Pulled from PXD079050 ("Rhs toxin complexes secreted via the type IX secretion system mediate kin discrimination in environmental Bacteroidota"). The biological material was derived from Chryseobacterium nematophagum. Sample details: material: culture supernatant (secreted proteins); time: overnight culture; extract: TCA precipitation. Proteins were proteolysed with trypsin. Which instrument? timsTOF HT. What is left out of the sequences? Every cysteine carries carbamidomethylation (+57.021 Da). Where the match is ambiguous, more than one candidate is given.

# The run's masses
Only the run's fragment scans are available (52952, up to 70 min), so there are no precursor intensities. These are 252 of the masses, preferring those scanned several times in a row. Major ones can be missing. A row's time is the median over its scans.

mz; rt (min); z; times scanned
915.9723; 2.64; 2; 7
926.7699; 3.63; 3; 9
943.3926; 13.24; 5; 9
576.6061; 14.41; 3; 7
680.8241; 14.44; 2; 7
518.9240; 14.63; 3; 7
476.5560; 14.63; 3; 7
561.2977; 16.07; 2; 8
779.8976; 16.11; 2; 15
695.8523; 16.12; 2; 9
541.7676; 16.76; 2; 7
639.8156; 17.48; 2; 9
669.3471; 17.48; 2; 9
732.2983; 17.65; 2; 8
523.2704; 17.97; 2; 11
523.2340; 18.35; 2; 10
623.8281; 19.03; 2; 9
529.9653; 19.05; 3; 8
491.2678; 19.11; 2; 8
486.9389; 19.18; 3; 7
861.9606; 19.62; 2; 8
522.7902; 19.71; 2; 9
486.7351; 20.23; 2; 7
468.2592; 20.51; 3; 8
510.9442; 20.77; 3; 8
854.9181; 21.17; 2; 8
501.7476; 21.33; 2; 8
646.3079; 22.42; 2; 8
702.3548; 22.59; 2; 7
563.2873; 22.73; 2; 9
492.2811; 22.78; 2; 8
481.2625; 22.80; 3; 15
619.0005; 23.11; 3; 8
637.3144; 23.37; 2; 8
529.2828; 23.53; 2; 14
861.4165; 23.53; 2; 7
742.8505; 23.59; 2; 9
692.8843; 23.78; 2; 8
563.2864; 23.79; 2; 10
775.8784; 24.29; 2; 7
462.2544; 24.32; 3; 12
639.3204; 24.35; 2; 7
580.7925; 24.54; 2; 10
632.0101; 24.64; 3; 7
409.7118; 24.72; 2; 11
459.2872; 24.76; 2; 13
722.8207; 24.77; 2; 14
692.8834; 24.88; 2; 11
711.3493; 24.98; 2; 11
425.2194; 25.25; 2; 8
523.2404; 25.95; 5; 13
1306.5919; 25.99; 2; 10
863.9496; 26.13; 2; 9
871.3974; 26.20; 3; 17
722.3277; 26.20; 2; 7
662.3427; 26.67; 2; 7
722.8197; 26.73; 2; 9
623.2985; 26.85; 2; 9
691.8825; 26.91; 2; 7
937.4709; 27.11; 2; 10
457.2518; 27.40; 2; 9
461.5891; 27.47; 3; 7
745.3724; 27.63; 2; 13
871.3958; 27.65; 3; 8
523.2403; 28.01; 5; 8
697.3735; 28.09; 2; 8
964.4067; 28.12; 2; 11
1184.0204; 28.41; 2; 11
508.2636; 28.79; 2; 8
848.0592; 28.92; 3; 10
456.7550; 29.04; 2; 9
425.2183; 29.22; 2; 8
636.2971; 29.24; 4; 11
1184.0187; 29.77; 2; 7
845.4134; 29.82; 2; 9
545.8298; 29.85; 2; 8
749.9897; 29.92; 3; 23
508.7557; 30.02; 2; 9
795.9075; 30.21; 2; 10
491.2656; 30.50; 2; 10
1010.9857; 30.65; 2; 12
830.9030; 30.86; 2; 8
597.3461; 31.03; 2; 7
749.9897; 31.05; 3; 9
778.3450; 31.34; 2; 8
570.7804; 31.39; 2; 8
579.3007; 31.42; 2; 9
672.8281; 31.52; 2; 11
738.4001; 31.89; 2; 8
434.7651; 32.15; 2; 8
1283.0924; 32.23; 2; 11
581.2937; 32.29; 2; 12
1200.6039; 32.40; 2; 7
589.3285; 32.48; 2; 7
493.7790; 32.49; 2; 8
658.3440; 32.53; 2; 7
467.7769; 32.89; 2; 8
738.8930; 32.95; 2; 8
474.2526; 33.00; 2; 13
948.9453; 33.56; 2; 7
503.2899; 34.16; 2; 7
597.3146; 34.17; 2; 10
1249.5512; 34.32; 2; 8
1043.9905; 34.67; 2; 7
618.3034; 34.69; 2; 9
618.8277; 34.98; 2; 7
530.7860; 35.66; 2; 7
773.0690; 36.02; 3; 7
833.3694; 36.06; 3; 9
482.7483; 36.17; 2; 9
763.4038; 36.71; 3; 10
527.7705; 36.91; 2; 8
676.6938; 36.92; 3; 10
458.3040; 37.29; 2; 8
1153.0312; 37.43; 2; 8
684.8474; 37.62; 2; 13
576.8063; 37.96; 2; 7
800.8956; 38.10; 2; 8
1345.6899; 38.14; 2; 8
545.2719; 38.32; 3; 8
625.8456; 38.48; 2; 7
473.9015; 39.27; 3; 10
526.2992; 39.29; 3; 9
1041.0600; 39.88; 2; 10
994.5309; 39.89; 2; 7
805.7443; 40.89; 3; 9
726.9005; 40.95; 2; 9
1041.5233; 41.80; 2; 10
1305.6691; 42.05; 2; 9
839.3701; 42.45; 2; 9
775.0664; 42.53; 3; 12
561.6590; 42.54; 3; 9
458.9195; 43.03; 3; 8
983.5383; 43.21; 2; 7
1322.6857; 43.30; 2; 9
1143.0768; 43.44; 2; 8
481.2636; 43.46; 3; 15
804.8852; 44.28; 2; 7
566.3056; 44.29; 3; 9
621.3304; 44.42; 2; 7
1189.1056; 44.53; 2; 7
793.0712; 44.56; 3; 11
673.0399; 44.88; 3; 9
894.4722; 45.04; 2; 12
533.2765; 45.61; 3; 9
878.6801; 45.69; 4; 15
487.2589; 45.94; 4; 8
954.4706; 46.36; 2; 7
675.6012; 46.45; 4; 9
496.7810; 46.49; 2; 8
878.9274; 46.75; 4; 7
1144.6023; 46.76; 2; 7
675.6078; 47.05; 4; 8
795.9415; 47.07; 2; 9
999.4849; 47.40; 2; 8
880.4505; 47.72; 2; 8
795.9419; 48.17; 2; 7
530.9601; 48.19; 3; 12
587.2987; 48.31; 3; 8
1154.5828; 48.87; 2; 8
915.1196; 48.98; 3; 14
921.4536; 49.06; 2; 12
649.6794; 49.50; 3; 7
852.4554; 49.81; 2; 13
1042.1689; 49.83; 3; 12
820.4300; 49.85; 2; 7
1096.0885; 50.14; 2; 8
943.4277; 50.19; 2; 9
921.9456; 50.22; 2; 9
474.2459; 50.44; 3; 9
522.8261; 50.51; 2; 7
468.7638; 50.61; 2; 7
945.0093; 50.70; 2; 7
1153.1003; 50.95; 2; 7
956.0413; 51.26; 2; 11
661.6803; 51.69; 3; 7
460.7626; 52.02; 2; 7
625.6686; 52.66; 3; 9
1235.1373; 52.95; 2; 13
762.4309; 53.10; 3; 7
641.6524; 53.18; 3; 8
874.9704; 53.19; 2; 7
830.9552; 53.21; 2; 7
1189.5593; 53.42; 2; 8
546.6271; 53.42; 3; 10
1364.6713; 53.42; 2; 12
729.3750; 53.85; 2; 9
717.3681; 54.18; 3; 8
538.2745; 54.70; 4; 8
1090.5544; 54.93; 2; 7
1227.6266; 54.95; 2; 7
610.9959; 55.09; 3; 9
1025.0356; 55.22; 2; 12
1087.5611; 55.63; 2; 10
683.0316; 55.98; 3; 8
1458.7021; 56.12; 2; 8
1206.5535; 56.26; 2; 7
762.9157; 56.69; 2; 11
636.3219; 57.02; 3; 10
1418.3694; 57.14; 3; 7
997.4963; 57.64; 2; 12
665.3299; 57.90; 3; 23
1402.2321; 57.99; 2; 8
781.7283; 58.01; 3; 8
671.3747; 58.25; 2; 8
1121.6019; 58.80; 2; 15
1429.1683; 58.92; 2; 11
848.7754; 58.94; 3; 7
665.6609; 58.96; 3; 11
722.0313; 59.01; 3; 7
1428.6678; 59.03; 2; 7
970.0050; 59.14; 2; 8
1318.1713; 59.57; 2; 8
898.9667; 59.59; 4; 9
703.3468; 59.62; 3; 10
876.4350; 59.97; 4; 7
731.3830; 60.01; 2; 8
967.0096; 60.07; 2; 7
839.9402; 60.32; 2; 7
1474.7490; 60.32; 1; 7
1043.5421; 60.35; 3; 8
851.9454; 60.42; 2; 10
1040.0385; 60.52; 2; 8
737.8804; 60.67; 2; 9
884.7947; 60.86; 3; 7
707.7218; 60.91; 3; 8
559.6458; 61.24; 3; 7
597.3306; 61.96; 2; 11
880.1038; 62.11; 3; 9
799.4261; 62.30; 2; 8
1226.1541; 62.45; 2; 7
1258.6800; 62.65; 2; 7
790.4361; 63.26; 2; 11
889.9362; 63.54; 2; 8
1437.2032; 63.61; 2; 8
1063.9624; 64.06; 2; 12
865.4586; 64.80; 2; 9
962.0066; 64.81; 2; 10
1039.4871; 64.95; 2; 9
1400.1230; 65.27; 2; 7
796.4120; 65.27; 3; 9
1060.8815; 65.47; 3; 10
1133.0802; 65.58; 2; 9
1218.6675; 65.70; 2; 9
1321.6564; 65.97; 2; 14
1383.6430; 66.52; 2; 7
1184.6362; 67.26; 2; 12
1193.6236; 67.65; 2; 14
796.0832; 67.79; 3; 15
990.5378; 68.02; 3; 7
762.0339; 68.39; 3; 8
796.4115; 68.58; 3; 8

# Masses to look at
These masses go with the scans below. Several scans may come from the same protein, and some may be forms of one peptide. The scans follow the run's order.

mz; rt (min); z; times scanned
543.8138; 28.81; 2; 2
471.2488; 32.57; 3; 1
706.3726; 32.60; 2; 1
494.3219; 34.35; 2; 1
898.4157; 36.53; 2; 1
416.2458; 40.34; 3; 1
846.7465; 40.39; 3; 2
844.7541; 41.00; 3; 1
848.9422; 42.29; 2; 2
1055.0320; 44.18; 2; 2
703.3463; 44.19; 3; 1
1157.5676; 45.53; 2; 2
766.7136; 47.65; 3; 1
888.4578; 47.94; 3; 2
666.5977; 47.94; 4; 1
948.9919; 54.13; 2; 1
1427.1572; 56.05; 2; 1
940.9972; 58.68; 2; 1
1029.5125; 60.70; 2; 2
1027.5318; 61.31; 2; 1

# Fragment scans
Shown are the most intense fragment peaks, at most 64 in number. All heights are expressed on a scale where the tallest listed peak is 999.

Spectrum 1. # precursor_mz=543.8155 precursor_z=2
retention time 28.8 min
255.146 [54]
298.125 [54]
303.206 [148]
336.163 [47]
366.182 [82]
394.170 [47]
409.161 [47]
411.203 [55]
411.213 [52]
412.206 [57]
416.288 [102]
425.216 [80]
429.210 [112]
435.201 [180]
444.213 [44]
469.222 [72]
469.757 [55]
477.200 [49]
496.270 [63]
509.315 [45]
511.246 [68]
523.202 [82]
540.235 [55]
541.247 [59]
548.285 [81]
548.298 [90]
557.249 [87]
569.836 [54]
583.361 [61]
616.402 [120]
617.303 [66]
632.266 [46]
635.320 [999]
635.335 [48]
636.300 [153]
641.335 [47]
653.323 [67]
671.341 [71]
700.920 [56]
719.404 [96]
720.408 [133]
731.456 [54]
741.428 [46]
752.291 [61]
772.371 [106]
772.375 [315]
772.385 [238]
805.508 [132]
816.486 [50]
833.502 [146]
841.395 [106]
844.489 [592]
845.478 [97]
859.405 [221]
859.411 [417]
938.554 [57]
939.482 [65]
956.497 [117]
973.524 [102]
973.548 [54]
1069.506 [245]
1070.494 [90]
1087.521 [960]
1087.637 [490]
Leading candidate: LENNSIIVGK, 99%
Protein: Uncharacterized protein (D1632_15940, A0A3M7LA08)
Labelled peaks:
303.206: y3
416.288: y4
540.235: b5-H2O
616.402: y6
653.323: b6-H2O
671.341: b6
844.489: y8
956.497: y9-NH3
973.524: y9

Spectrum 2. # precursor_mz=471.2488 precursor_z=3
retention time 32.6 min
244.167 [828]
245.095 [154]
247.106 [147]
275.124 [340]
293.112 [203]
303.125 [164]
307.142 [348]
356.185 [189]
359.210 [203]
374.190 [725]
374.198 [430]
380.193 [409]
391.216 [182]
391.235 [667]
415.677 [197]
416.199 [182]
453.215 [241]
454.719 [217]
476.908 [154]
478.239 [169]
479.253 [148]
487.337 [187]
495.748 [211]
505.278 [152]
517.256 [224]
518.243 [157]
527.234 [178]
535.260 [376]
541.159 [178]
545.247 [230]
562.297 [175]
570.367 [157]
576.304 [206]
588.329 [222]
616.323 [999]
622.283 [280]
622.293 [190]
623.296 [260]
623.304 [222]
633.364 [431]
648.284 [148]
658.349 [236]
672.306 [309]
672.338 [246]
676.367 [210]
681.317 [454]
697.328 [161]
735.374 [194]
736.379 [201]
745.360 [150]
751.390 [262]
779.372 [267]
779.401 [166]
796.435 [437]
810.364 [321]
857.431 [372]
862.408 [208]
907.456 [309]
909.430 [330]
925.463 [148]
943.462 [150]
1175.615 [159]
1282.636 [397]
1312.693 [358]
Leading candidate: VHHIEYEIFPK, 99%
Protein: Phosphoribosylglycinamide formyltransferase (purN, A0A3M7LE60)
Labelled peaks:
244.167: y2
356.185: b3-H2O
380.193: int HIE
391.235: y3
454.719: b7²⁺
517.256: int HHIE
588.329: a5
616.323: b5
633.364: y5
779.401: y6-NH3
796.435: y6
907.456: y7-H2O
925.463: y7
1175.615: y9

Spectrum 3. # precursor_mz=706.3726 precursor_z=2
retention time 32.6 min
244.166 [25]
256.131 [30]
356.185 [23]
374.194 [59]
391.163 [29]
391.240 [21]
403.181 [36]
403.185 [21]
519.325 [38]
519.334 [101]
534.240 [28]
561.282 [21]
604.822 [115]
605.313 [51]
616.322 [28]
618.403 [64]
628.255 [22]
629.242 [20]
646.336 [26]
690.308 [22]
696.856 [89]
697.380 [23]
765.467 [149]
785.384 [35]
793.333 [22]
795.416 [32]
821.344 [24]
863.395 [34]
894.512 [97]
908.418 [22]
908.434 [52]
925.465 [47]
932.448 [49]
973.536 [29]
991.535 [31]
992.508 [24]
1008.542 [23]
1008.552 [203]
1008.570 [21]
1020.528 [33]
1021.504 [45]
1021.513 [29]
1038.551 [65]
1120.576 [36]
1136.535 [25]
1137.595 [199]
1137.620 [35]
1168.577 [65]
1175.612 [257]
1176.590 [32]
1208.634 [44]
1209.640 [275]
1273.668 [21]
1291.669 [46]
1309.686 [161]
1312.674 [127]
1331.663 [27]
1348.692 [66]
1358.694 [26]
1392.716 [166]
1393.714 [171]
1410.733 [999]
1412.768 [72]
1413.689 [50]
Same neutral mass as scan 2, in a different charge state and at about the same time. Recurring here: scan 2's b5, y2, y3, y7 and y9.
Leading candidate: VHHIEYEIFPK, 99%
Protein: Phosphoribosylglycinamide formyltransferase (purN, A0A3M7LE60)
Labelled peaks:
244.166: y2
356.185: b3-H2O
374.194: b3
391.240: y3
616.322: b5
908.434: b7
925.465: y7
1021.513: b8
1038.551: y8
1168.577: b9
1175.612: y9
1312.674: y10
Likely interfering peptide: TTAENEFVMLKK [z=2] - b4 403.185, y4 519.334, y5 618.403, y6 765.467, b7 793.333, y7 894.512, y8 1008.552, b10 1136.535, y9 1137.595, y10 1208.634, y11 1309.686

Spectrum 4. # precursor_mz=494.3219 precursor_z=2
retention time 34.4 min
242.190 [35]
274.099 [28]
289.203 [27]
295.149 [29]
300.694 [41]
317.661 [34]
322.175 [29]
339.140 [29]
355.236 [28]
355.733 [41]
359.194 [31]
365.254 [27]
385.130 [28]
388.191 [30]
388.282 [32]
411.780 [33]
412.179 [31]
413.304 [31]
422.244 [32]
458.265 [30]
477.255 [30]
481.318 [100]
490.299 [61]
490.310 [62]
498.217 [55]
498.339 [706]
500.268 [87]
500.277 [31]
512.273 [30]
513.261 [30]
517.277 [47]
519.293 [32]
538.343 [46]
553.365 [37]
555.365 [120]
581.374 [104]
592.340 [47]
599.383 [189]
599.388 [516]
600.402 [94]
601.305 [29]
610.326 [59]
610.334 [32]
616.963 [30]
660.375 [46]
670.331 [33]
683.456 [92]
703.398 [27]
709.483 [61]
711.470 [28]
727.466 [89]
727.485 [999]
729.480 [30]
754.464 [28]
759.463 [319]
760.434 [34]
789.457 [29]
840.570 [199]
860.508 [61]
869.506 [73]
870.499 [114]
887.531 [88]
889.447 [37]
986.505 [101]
Leading candidate: FLKTPLIR, 99%
Protein: DUF3109 family protein (D1631_06495, A0A3M7TDM1)
Labelled peaks:
355.236: y6-H2O²⁺
355.733: y6-NH3²⁺
411.780: y7-H2O²⁺
481.318: y4-NH3
490.299: b4
498.339: y4
581.374: y5-H2O
599.388: y5
709.483: y6-H2O
727.485: y6
840.570: y7

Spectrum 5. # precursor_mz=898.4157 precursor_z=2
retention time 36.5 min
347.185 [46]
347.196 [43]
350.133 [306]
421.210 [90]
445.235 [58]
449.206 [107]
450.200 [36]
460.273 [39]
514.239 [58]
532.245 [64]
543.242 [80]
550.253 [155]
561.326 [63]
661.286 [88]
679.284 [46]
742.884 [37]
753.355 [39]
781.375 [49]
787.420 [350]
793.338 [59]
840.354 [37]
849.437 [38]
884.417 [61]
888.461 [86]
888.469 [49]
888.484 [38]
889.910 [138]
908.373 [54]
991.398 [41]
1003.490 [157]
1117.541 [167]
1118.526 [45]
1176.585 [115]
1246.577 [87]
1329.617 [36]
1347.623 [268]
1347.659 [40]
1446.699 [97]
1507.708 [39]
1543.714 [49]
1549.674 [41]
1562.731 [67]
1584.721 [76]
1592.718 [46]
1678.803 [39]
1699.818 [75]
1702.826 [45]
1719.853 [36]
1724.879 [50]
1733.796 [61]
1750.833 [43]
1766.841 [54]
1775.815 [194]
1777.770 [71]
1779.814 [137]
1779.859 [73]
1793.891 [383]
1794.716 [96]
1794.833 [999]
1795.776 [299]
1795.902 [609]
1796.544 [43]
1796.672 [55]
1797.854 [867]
Leading candidate: SFDVTENDTPETLAEK, 99%
Protein: Phosphoribosylglycinamide formyltransferase (purN, A0A3M7LE60)
Labelled peaks:
347.196: y3
350.133: b3
421.210: a4
449.206: b4
460.273: y4
532.245: b5-H2O
550.253: b5
561.326: y5
661.286: b6-H2O
679.284: b6
781.375: y14²⁺
787.420: y7
793.338: b7
888.469: y8
889.910: precursor-NH3²⁺
908.373: b8
991.398: b9-H2O
1003.490: y9
1117.541: y10
1246.577: y11
1329.617: y12-H2O
1347.623: y12
1446.699: y13
1543.714: y14-H2O

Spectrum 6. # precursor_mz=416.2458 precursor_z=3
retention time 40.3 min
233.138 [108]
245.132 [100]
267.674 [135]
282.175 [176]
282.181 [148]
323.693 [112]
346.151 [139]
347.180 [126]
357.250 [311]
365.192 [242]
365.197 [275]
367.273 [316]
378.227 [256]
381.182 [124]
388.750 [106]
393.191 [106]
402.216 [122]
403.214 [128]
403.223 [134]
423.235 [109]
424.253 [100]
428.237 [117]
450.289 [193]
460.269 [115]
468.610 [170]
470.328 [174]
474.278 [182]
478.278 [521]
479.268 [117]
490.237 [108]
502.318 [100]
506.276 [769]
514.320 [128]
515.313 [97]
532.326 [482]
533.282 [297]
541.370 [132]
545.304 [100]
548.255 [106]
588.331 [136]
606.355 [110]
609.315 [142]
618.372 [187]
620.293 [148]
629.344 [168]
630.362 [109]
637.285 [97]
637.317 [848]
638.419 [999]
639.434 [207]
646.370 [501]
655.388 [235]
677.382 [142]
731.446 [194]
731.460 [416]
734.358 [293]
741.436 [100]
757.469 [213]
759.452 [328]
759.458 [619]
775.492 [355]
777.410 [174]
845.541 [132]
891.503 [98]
Leading candidate: MINIHPALLPK, 90%
Protein: Phosphoribosylglycinamide formyltransferase (purN, A0A3M7LE60)
Labelled peaks:
245.132: b2
357.250: y3
470.328: y4
541.370: y5
609.315: b5
638.419: y6
775.492: y7
777.410: b7

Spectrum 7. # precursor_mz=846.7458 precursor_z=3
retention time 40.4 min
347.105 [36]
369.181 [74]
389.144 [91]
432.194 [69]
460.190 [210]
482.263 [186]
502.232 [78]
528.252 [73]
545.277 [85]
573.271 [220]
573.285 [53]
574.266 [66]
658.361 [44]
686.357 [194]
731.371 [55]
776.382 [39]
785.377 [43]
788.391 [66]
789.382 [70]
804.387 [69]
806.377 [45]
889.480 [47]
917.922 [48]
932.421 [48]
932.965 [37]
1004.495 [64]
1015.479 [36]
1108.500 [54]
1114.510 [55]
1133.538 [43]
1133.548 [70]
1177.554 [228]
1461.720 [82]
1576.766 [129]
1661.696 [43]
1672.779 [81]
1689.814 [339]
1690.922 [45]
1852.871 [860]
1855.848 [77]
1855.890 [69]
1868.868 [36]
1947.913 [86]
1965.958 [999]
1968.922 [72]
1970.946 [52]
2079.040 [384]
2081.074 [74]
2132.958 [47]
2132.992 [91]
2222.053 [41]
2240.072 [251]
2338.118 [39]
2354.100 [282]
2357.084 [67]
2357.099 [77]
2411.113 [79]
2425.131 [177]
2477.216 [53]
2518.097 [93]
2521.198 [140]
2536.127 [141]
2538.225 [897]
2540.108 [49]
Leading candidate: LADCIIYNNTNIEDLKENTER, 99%
Protein: Dephospho-CoA kinase (coaE, A0A3M7L5T2)
Labelled peaks:
347.105: int ADC
432.194: a4
460.190: b4
502.232: y4-NH3
545.277: a5
573.271: b5
658.361: a6
686.357: b6
731.371: y12²⁺
776.382: y6
785.377: y19³⁺
788.391: y13²⁺
889.480: y7
917.922: y15-H2O²⁺
1004.495: y8
1133.538: y9
1177.554: y19²⁺
1461.720: y12
1672.779: y14-NH3
1689.814: y14
1852.871: y15
1947.913: y16-H2O
1965.958: y16
2079.040: y17
2222.053: y18-NH3
2354.100: y19
2425.131: y20
2538.225: precursor

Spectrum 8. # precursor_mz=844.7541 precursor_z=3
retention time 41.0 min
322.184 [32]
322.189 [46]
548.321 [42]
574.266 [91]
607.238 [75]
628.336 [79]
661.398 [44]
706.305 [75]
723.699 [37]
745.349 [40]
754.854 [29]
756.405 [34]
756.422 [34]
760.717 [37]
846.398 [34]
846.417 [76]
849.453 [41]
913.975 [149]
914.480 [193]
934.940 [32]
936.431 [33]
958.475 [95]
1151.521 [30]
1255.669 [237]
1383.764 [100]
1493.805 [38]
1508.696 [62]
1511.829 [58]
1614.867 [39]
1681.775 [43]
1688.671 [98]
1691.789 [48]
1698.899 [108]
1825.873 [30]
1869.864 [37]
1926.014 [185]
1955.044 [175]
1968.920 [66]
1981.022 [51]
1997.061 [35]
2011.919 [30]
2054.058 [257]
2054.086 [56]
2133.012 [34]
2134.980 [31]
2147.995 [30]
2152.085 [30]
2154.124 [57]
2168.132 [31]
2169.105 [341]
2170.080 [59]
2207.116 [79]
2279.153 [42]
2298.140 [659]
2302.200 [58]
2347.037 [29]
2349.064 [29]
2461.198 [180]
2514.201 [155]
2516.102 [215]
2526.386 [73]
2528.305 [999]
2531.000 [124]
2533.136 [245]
Leading candidate: AYEDGAVEWQKPISCHLYPIR, 99%
Protein: DUF3109 family protein (D1631_06495, A0A3M7TDM1)
Labelled peaks:
548.321: y4
607.238: b6
628.336: y10²⁺
661.398: y5
706.305: b7
723.699: y18³⁺
756.405: y12²⁺
849.453: y13²⁺
913.975: y14²⁺
914.480: y14²⁺ 13C
936.431: b16²⁺
1255.669: y10
1383.764: y11
1493.805: y12-H2O
1511.829: y12
1926.014: y15
1997.061: y16
2054.058: y17
2147.995: b18
2152.085: y18-NH3
2169.105: y18
2298.140: y19
2461.198: y20

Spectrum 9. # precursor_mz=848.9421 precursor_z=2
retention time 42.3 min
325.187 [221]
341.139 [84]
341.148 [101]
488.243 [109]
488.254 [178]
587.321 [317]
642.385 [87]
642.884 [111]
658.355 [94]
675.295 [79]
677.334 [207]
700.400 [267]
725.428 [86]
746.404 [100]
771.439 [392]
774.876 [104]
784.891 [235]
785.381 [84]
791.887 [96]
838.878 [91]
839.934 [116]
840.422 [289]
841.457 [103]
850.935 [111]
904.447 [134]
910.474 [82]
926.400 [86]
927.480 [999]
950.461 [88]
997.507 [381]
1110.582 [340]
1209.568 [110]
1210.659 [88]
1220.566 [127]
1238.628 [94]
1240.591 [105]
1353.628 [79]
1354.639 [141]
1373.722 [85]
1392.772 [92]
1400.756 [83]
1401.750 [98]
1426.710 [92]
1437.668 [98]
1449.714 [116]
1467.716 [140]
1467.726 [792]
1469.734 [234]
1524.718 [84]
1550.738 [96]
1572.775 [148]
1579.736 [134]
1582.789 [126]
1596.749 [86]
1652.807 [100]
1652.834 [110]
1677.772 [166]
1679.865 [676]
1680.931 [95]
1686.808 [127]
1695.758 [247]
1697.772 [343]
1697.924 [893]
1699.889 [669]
Leading candidate: KTPMELSYMQVEKI, 99%
Protein: Transcription termination/antitermination protein NusG (nusG, A0A3M7L621)
Labelled peaks:
677.334: y11-NH3²⁺
774.876: b13-NH3²⁺
784.891: y13²⁺
839.934: precursor-H2O²⁺
840.422: precursor-NH3²⁺
910.474: y7
950.461: b8
997.507: y8
1110.582: y9
1209.568: b10
1437.668: b12
1449.714: y12-H2O
1467.726: y12

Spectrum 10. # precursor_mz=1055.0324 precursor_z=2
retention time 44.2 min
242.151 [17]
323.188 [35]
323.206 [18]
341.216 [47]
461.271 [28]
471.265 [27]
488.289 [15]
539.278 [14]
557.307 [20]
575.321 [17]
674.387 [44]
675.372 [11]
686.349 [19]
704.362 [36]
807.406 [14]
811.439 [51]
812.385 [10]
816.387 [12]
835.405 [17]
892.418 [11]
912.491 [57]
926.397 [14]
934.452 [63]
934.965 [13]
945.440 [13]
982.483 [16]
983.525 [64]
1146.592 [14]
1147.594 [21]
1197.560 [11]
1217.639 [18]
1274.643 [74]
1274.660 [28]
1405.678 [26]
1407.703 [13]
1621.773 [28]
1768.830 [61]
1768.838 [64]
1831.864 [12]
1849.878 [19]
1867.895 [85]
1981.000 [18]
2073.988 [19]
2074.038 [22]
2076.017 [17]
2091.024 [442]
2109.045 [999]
Leading candidate: QLVFSEMGAYATHNVSNIK, 99%
Protein: Uncharacterized protein (D1632_15940, A0A3M7LA08)
Labelled peaks:
242.151: b2
323.206: b3-H2O
341.216: b3
461.271: y4
471.265: b4-NH3
488.289: b4
557.307: b5-H2O
575.321: b5
674.387: y6
686.349: b6-H2O
704.362: b6
807.406: a7
811.439: y7
816.387: b15-NH3²⁺
835.405: b7
892.418: b8
912.491: y8
934.452: y17²⁺
945.440: b9-H2O
982.483: y18-NH3²⁺
983.525: y9
1146.592: y10
1197.560: b11
1217.639: y11
1274.643: y12
1405.678: y13
1621.773: y15
1768.830: y16
1831.864: b17-H2O
1849.878: b17
1867.895: y17
1981.000: y18
2109.045: precursor

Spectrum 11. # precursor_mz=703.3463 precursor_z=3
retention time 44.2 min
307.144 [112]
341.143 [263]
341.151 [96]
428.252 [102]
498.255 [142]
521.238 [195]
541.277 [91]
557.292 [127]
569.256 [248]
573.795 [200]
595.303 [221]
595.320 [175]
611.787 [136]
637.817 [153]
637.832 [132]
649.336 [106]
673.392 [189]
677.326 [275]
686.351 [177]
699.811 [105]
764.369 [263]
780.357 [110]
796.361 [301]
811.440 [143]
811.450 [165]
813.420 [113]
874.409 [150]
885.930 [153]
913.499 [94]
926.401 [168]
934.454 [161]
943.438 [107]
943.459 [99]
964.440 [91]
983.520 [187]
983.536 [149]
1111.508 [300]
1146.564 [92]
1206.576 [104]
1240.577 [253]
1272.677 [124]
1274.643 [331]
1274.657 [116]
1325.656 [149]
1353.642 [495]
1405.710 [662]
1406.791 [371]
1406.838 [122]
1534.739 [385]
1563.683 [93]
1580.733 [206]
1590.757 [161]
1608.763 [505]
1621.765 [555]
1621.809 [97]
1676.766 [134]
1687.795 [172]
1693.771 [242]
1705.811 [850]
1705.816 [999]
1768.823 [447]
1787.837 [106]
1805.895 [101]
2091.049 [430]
Relative to scan 10, this peptide measures about 1.03 Da lighter. Recurring here: that scan's y7, y9 and y12.
Leading candidate: [Gln->pyro-Glu]-QLVFSEM[Oxidation]GAYATHNVSNIK, 60%
Protein: Uncharacterized protein (D1632_15940, A0A3M7LA08), if the peptide is right
Labelled peaks:
573.795: y10²⁺
637.832: y12²⁺
811.440: y7
983.520: y9
1274.643: y12
Likely interfering peptide: SHCIAEVEKDAIPENLPPLTADFAEDKDVCK [z=5] - y2 307.144, y4 521.238, b8 926.401, y8 964.440, y9 1111.508, b12 1353.642, b15 1693.771, y15 1705.811

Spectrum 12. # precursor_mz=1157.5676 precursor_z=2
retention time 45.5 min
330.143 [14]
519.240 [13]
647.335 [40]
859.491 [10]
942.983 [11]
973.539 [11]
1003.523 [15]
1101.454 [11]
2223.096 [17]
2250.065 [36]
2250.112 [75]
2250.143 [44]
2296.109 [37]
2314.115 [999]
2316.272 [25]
Leading candidate: M[Oxidation]YTELTEDTLQNIVKENEK, 60%
Protein: Thioredoxin (D1632_09925, A0A3M7LCF5), if the peptide is right
Labelled peaks:
519.240: y4
647.335: y5
859.491: y7
942.983: y16-H2O²⁺
973.539: y8
2314.115: precursor

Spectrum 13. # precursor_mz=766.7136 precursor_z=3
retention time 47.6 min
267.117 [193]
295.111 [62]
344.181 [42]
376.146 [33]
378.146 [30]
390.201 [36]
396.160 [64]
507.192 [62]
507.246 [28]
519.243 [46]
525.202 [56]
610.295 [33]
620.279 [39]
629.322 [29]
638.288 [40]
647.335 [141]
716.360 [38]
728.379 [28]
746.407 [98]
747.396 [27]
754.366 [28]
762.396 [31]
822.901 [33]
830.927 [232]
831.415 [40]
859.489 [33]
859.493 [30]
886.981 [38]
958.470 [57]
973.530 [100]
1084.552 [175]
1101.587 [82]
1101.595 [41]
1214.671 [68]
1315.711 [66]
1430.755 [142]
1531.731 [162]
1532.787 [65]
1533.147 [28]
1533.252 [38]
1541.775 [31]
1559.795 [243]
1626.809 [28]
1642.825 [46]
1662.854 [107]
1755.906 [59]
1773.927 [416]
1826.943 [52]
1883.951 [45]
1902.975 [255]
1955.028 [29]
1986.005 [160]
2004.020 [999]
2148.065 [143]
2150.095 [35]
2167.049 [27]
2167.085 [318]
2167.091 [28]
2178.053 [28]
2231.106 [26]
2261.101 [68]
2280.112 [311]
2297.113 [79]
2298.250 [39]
Leading candidate: MYTELTEDTLQNIVKENEK, 99%
Protein: Thioredoxin (D1632_09925, A0A3M7LCF5)
Labelled peaks:
267.117: a2
295.111: b2
344.181: int TEL
378.146: b3-H2O
390.201: y3
396.160: b3
507.192: b4-H2O
507.246: int YTEL
519.243: y4
525.202: b4
610.295: a5
620.279: b5-H2O
629.322: y5-H2O
638.288: b5
647.335: y5
746.407: y6
830.927: y14²⁺
859.489: y7
973.530: y8
1101.587: y9
1214.671: y10
1430.755: y12
1541.775: y13-H2O
1559.795: y13
1642.825: y14-H2O
1755.906: y15-H2O
1773.927: y15
1902.975: y16
1986.005: y17-H2O
2004.020: y17
2167.085: y18

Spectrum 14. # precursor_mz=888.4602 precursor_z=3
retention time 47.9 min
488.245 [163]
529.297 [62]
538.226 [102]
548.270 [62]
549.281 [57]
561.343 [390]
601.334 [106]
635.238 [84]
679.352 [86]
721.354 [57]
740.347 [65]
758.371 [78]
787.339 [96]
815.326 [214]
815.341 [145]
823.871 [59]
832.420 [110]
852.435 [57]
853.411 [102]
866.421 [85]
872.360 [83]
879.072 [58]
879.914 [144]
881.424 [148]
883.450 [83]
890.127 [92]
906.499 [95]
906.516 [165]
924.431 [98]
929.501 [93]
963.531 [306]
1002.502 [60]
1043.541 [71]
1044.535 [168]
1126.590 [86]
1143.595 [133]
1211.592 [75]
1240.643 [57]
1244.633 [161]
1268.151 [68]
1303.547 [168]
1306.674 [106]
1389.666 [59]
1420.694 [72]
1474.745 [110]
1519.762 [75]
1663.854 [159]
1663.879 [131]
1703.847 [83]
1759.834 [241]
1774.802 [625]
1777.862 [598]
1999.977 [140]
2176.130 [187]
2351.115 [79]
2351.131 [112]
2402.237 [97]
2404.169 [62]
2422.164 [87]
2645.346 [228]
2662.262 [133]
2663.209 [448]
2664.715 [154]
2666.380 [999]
Leading candidate: KLASENDEIPFLYVDAEKLPESR, 99%
Protein: Thioredoxin (D1632_09925, A0A3M7LCF5)
Labelled peaks:
488.245: y4
529.297: b5
549.281: b10²⁺
601.334: y5
679.352: b12²⁺
740.347: b7-H2O
758.371: b7
929.501: y8
1002.502: y17-NH3²⁺
1044.535: y9
1126.590: y10-NH3
1143.595: y10
1211.592: y21²⁺
1244.633: b11
1268.151: y22²⁺
1306.674: y11
1663.879: y14
2176.130: b19
2351.131: y20
2402.237: b21
2404.169: y21-H2O
2422.164: y21

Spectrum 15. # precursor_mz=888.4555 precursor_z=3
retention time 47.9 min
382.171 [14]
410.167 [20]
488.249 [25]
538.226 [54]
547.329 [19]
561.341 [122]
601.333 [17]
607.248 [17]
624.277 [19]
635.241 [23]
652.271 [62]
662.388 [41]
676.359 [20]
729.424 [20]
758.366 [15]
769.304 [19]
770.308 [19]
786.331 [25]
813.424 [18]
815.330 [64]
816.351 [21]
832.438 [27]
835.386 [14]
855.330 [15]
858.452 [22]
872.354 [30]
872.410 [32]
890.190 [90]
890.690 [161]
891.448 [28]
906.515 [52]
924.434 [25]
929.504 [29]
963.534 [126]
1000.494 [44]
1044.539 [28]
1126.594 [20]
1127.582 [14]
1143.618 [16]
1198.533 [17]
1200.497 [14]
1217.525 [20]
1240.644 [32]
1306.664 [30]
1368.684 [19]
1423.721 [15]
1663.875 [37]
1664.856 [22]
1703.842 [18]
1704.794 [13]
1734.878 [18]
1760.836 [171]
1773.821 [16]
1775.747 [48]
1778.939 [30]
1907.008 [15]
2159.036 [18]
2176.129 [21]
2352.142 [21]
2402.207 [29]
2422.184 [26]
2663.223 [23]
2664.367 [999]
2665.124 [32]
The same precursor as scan 14 and at about the same time. The peaks in common include scan 14's y4, y5, y8, y9, y10, y11, y14 and y21.
Leading candidate: KLASENDEIPFLYVDAEKLPESR, 90%
Protein: Thioredoxin (D1632_09925, A0A3M7LCF5)
Labelled peaks:
488.249: y4
601.333: y5
729.424: y6
758.366: b7
832.438: y14²⁺
858.452: y7
929.504: y8
1000.494: b9
1044.539: y9
1126.594: y10-NH3
1143.618: y10
1306.664: y11
1663.875: y14
1734.878: b15
2176.129: b19
2402.207: b21
2422.184: y21

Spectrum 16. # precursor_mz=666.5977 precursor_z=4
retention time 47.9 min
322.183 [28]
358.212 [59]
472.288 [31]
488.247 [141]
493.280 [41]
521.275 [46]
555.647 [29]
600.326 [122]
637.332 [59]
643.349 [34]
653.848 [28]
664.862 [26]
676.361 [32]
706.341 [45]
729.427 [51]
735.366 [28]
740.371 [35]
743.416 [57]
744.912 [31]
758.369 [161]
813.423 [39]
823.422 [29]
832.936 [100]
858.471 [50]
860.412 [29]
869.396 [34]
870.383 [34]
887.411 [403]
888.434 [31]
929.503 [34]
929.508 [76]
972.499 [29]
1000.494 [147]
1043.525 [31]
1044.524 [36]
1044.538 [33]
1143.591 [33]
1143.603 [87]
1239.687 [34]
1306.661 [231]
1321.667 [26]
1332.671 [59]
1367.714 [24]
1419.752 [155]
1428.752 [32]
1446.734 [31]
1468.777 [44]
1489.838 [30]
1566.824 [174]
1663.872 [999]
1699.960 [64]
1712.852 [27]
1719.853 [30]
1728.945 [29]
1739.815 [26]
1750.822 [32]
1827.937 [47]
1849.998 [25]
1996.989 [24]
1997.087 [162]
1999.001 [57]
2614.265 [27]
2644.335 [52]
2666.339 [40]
Same neutral mass as scan 14, in a different charge state and at about the same time. The peaks in common include scan 14's b7, y4, y8, y9, y10, y11 and y14.
Leading candidate: KLASENDEIPFLYVDAEKLPESR, 99%
Protein: Thioredoxin (D1632_09925, A0A3M7LCF5)
Labelled peaks:
358.212: int IPF
488.247: y4
521.275: int PFLY
643.349: b6
729.427: y6
758.369: b7
858.471: y7
869.396: b8-H2O
870.383: b8-NH3
887.411: b8
929.503: y8
972.499: a9
1000.494: b9
1044.538: y9
1143.603: y10
1306.661: y11
1419.752: y12
1566.824: y13
1663.872: y14

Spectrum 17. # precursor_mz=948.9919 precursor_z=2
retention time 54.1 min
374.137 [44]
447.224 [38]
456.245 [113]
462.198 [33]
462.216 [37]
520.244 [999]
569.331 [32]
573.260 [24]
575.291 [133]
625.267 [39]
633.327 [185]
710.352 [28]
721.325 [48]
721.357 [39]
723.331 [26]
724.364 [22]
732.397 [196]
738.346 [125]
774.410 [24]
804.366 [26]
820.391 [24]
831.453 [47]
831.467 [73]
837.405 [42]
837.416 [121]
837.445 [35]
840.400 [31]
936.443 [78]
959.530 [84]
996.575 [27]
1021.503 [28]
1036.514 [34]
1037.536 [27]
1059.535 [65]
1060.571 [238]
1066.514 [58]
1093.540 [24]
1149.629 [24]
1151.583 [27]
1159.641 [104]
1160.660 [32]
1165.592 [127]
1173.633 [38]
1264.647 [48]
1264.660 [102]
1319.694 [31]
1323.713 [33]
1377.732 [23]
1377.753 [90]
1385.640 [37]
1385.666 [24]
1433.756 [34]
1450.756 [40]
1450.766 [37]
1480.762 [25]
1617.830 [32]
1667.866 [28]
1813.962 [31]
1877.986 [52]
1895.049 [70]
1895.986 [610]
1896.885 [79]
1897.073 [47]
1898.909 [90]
Leading candidate: LGFEQYVTQVVIPM[Oxidation]EK, 99%
Protein: Transcription termination/antitermination protein NusG (nusG, A0A3M7L621)
Labelled peaks:
374.137: int PM[Oxidation]E
447.224: b4
456.245: y4-CH4SO
462.198: int GFEQ
520.244: y4
569.331: y5-CH4SO
633.327: y5
710.352: a6
721.325: b6-NH3
732.397: y6
738.346: b6
820.391: b7-NH3
831.467: y7
837.416: b7
959.530: y8
996.575: y9-CH4SO
1060.571: y9
1066.514: b9
1159.641: y10
1165.592: b10
1264.660: b11
1377.732: b12
1450.756: y12

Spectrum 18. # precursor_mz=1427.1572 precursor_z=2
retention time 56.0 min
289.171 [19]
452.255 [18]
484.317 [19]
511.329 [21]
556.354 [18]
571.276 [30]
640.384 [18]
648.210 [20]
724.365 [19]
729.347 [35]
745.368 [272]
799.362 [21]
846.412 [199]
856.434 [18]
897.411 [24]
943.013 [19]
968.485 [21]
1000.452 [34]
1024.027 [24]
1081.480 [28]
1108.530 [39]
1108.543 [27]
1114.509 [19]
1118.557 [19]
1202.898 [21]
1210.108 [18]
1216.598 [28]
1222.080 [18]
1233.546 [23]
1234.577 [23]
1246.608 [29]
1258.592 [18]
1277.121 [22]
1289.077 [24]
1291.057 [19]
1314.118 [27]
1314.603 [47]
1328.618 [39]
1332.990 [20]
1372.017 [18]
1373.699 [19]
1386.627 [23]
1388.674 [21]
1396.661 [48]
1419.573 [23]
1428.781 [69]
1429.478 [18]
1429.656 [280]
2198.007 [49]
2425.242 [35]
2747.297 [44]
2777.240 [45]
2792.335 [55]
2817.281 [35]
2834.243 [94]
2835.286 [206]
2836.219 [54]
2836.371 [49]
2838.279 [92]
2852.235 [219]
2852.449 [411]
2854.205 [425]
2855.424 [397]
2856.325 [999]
Leading candidate: ALEEQGTWTTDPLDGMYVTPMVENR, 60%
Protein: DUF3109 family protein (D1631_06495, A0A3M7TDM1), if the peptide is right
Labelled peaks:
571.276: b5
729.347: b7
745.368: y6
846.412: y7
897.411: b8-H2O
1108.543: y9

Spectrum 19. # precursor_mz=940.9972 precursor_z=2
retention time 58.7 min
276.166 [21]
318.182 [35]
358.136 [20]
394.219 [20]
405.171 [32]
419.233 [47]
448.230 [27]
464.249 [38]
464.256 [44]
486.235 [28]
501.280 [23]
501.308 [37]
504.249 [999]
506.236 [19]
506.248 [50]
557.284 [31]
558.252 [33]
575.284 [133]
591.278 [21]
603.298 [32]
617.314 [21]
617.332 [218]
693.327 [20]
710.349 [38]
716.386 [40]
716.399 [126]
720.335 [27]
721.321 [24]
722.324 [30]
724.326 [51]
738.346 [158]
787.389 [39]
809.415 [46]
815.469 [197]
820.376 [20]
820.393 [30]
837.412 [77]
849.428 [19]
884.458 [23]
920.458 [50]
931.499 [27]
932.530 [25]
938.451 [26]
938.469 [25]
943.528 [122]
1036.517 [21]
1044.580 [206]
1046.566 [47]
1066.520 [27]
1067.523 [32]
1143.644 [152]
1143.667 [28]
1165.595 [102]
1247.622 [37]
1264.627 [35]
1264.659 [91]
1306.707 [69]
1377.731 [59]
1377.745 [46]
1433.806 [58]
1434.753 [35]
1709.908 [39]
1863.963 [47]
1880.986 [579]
Compared with scan 17, this peptide measures about 15.99 Da lighter. Shared peaks include that scan's b6, b7, b9, b10, b11 and b12. Moved by the same mass: scan 17's y4 to 504.249, y5 to 617.332, y6 to 716.399, y7 to 815.469, y8 to 943.528.
Leading candidate: LGFEQYVTQVVIPMEK, 99%
Protein: Transcription termination/antitermination protein NusG (nusG, A0A3M7L621)
Labelled peaks:
318.182: b3
486.235: y4-H2O
504.249: y4
558.252: b5-NH3
575.284: b5
617.332: y5
710.349: a6
716.399: y6
720.335: b6-H2O
721.321: b6-NH3
738.346: b6
809.415: a7
815.469: y7
820.393: b7-NH3
837.412: b7
884.458: y15²⁺
920.458: b8-H2O
938.469: b8
943.528: y8
1044.580: y9
1066.520: b9
1067.523: b9 13C
1143.644: y10
1165.595: b10
1247.622: b11-NH3
1264.659: b11
1306.707: y11
1377.745: b12
1434.753: y12
1880.986: precursor

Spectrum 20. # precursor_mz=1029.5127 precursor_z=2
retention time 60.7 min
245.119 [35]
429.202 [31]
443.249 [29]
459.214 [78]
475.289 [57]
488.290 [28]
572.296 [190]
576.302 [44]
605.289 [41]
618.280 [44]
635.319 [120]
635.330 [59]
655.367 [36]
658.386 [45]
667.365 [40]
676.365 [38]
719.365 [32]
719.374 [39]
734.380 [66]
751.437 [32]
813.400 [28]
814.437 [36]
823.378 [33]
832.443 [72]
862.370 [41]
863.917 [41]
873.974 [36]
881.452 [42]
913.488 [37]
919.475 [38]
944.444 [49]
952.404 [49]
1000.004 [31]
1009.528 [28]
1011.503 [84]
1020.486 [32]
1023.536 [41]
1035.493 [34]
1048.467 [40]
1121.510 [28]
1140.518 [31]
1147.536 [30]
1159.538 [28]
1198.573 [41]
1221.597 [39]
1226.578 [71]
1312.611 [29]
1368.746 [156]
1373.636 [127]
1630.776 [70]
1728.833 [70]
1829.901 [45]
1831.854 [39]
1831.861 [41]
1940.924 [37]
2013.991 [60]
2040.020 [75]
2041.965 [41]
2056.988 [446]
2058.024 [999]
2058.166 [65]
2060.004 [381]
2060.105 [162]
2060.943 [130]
Leading candidate: LISEEIFSEEFVCNLTK, 99%
Protein: DUF3109 family protein (D1631_06495, A0A3M7TDM1)
Labelled peaks:
443.249: b4
475.289: y4
572.296: b5
618.280: y5-NH3
635.319: y5
667.365: b6-H2O
734.380: y6
814.437: b7-H2O
832.443: b7
863.917: y14-H2O²⁺
881.452: y7
919.475: b8
1020.486: precursor-H2O²⁺
1121.510: y9-H2O
1159.538: b10-H2O
1226.578: y10
1373.636: y11
1831.854: y15

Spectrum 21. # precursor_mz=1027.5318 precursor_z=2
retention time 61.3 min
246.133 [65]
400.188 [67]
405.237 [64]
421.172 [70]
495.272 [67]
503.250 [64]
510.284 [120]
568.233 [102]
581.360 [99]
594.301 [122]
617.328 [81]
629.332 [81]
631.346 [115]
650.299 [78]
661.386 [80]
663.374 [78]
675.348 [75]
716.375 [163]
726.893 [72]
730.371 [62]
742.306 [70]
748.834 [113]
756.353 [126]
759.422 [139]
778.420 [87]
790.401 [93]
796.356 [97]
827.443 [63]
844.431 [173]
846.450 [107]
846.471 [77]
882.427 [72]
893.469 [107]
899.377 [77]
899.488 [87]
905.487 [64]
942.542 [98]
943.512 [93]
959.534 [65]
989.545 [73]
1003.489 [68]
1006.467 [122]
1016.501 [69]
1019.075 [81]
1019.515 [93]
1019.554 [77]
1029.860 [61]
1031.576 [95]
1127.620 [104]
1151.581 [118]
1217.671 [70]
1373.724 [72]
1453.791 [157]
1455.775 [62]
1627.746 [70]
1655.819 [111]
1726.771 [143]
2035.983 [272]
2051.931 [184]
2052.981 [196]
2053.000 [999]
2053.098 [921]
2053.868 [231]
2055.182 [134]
Leading candidate: FDSAFIDDLAISQIEIEK, 90%
Protein: Histidinol dehydrogenase (hisD, A0A3M7LDD3)
Labelled peaks:
421.172: b4
568.233: b5
759.422: y6
796.356: b7
844.431: y15-NH3²⁺
846.450: y7
959.534: y8
1006.467: b9-H2O
1373.724: y12

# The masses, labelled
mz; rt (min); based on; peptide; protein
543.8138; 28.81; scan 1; LENNSIIVGK; Uncharacterized protein (A0A3M7LA08)
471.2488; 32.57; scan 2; VHHIEYEIFPK; purN
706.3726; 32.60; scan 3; VHHIEYEIFPK; purN
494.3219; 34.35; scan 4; FLKTPLIR; DUF3109 family protein (A0A3M7TDM1)
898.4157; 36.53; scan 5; SFDVTENDTPETLAEK; purN
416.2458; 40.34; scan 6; MINIHPALLPK; purN
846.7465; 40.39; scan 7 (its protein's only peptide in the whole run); LADCIIYNNTNIEDLKENTER; coaE (rests on one peptide)
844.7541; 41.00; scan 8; AYEDGAVEWQKPISCHLYPIR; DUF3109 family protein (A0A3M7TDM1)
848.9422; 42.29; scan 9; KTPMELSYMQVEKI; nusG
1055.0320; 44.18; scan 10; QLVFSEMGAYATHNVSNIK; Uncharacterized protein (A0A3M7LA08)
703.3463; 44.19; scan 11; [Gln->pyro-Glu]-QLVFSEM[Oxidation]GAYATHNVSNIK (uncertain); Uncharacterized protein (A0A3M7LA08), if the peptide is right
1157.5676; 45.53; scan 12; M[Oxidation]YTELTEDTLQNIVKENEK (uncertain); Thioredoxin (A0A3M7LCF5), if the peptide is right
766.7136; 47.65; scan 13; MYTELTEDTLQNIVKENEK; Thioredoxin (A0A3M7LCF5)
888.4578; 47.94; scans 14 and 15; KLASENDEIPFLYVDAEKLPESR; Thioredoxin (A0A3M7LCF5)
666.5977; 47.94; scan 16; KLASENDEIPFLYVDAEKLPESR; Thioredoxin (A0A3M7LCF5)
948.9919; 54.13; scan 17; LGFEQYVTQVVIPM[Oxidation]EK; nusG
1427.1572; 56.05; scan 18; ALEEQGTWTTDPLDGMYVTPMVENR (uncertain); DUF3109 family protein (A0A3M7TDM1), if the peptide is right
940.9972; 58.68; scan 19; LGFEQYVTQVVIPMEK; nusG
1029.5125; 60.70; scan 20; LISEEIFSEEFVCNLTK; DUF3109 family protein (A0A3M7TDM1)
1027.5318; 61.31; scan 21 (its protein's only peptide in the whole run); FDSAFIDDLAISQIEIEK; hisD (rests on one peptide)

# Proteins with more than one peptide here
- Scans 1 and 10: 2 peptides of Uncharacterized protein (D1632_15940, A0A3M7LA08). These scans cover residues 50-78 of its 161 residues. Scan 11 may belong here too.
- Scans 2, 3, 5 and 6: 3 peptides of Phosphoribosylglycinamide formyltransferase (purN, A0A3M7LE60). These scans cover residues 99-109 and 153-179 of its 187 residues.
- Scans 4, 8 and 20: 3 peptides of DUF3109 family protein (D1631_06495, A0A3M7TDM1). These scans cover residues 8-24, 109-129 and 164-171 of its 194 residues. Scan 18 may belong here too.
- Scans 9, 17 and 19: 2 peptides of Transcription termination/antitermination protein NusG (nusG, A0A3M7L621). These scans cover residues 30-45 and 167-180 of its 180 residues.
- Scans 13, 14, 15 and 16: 2 peptides of Thioredoxin (D1632_09925, A0A3M7LCF5). These scans cover residues 1-19 and 41-63 of its 101 residues. Scan 12 may belong here too.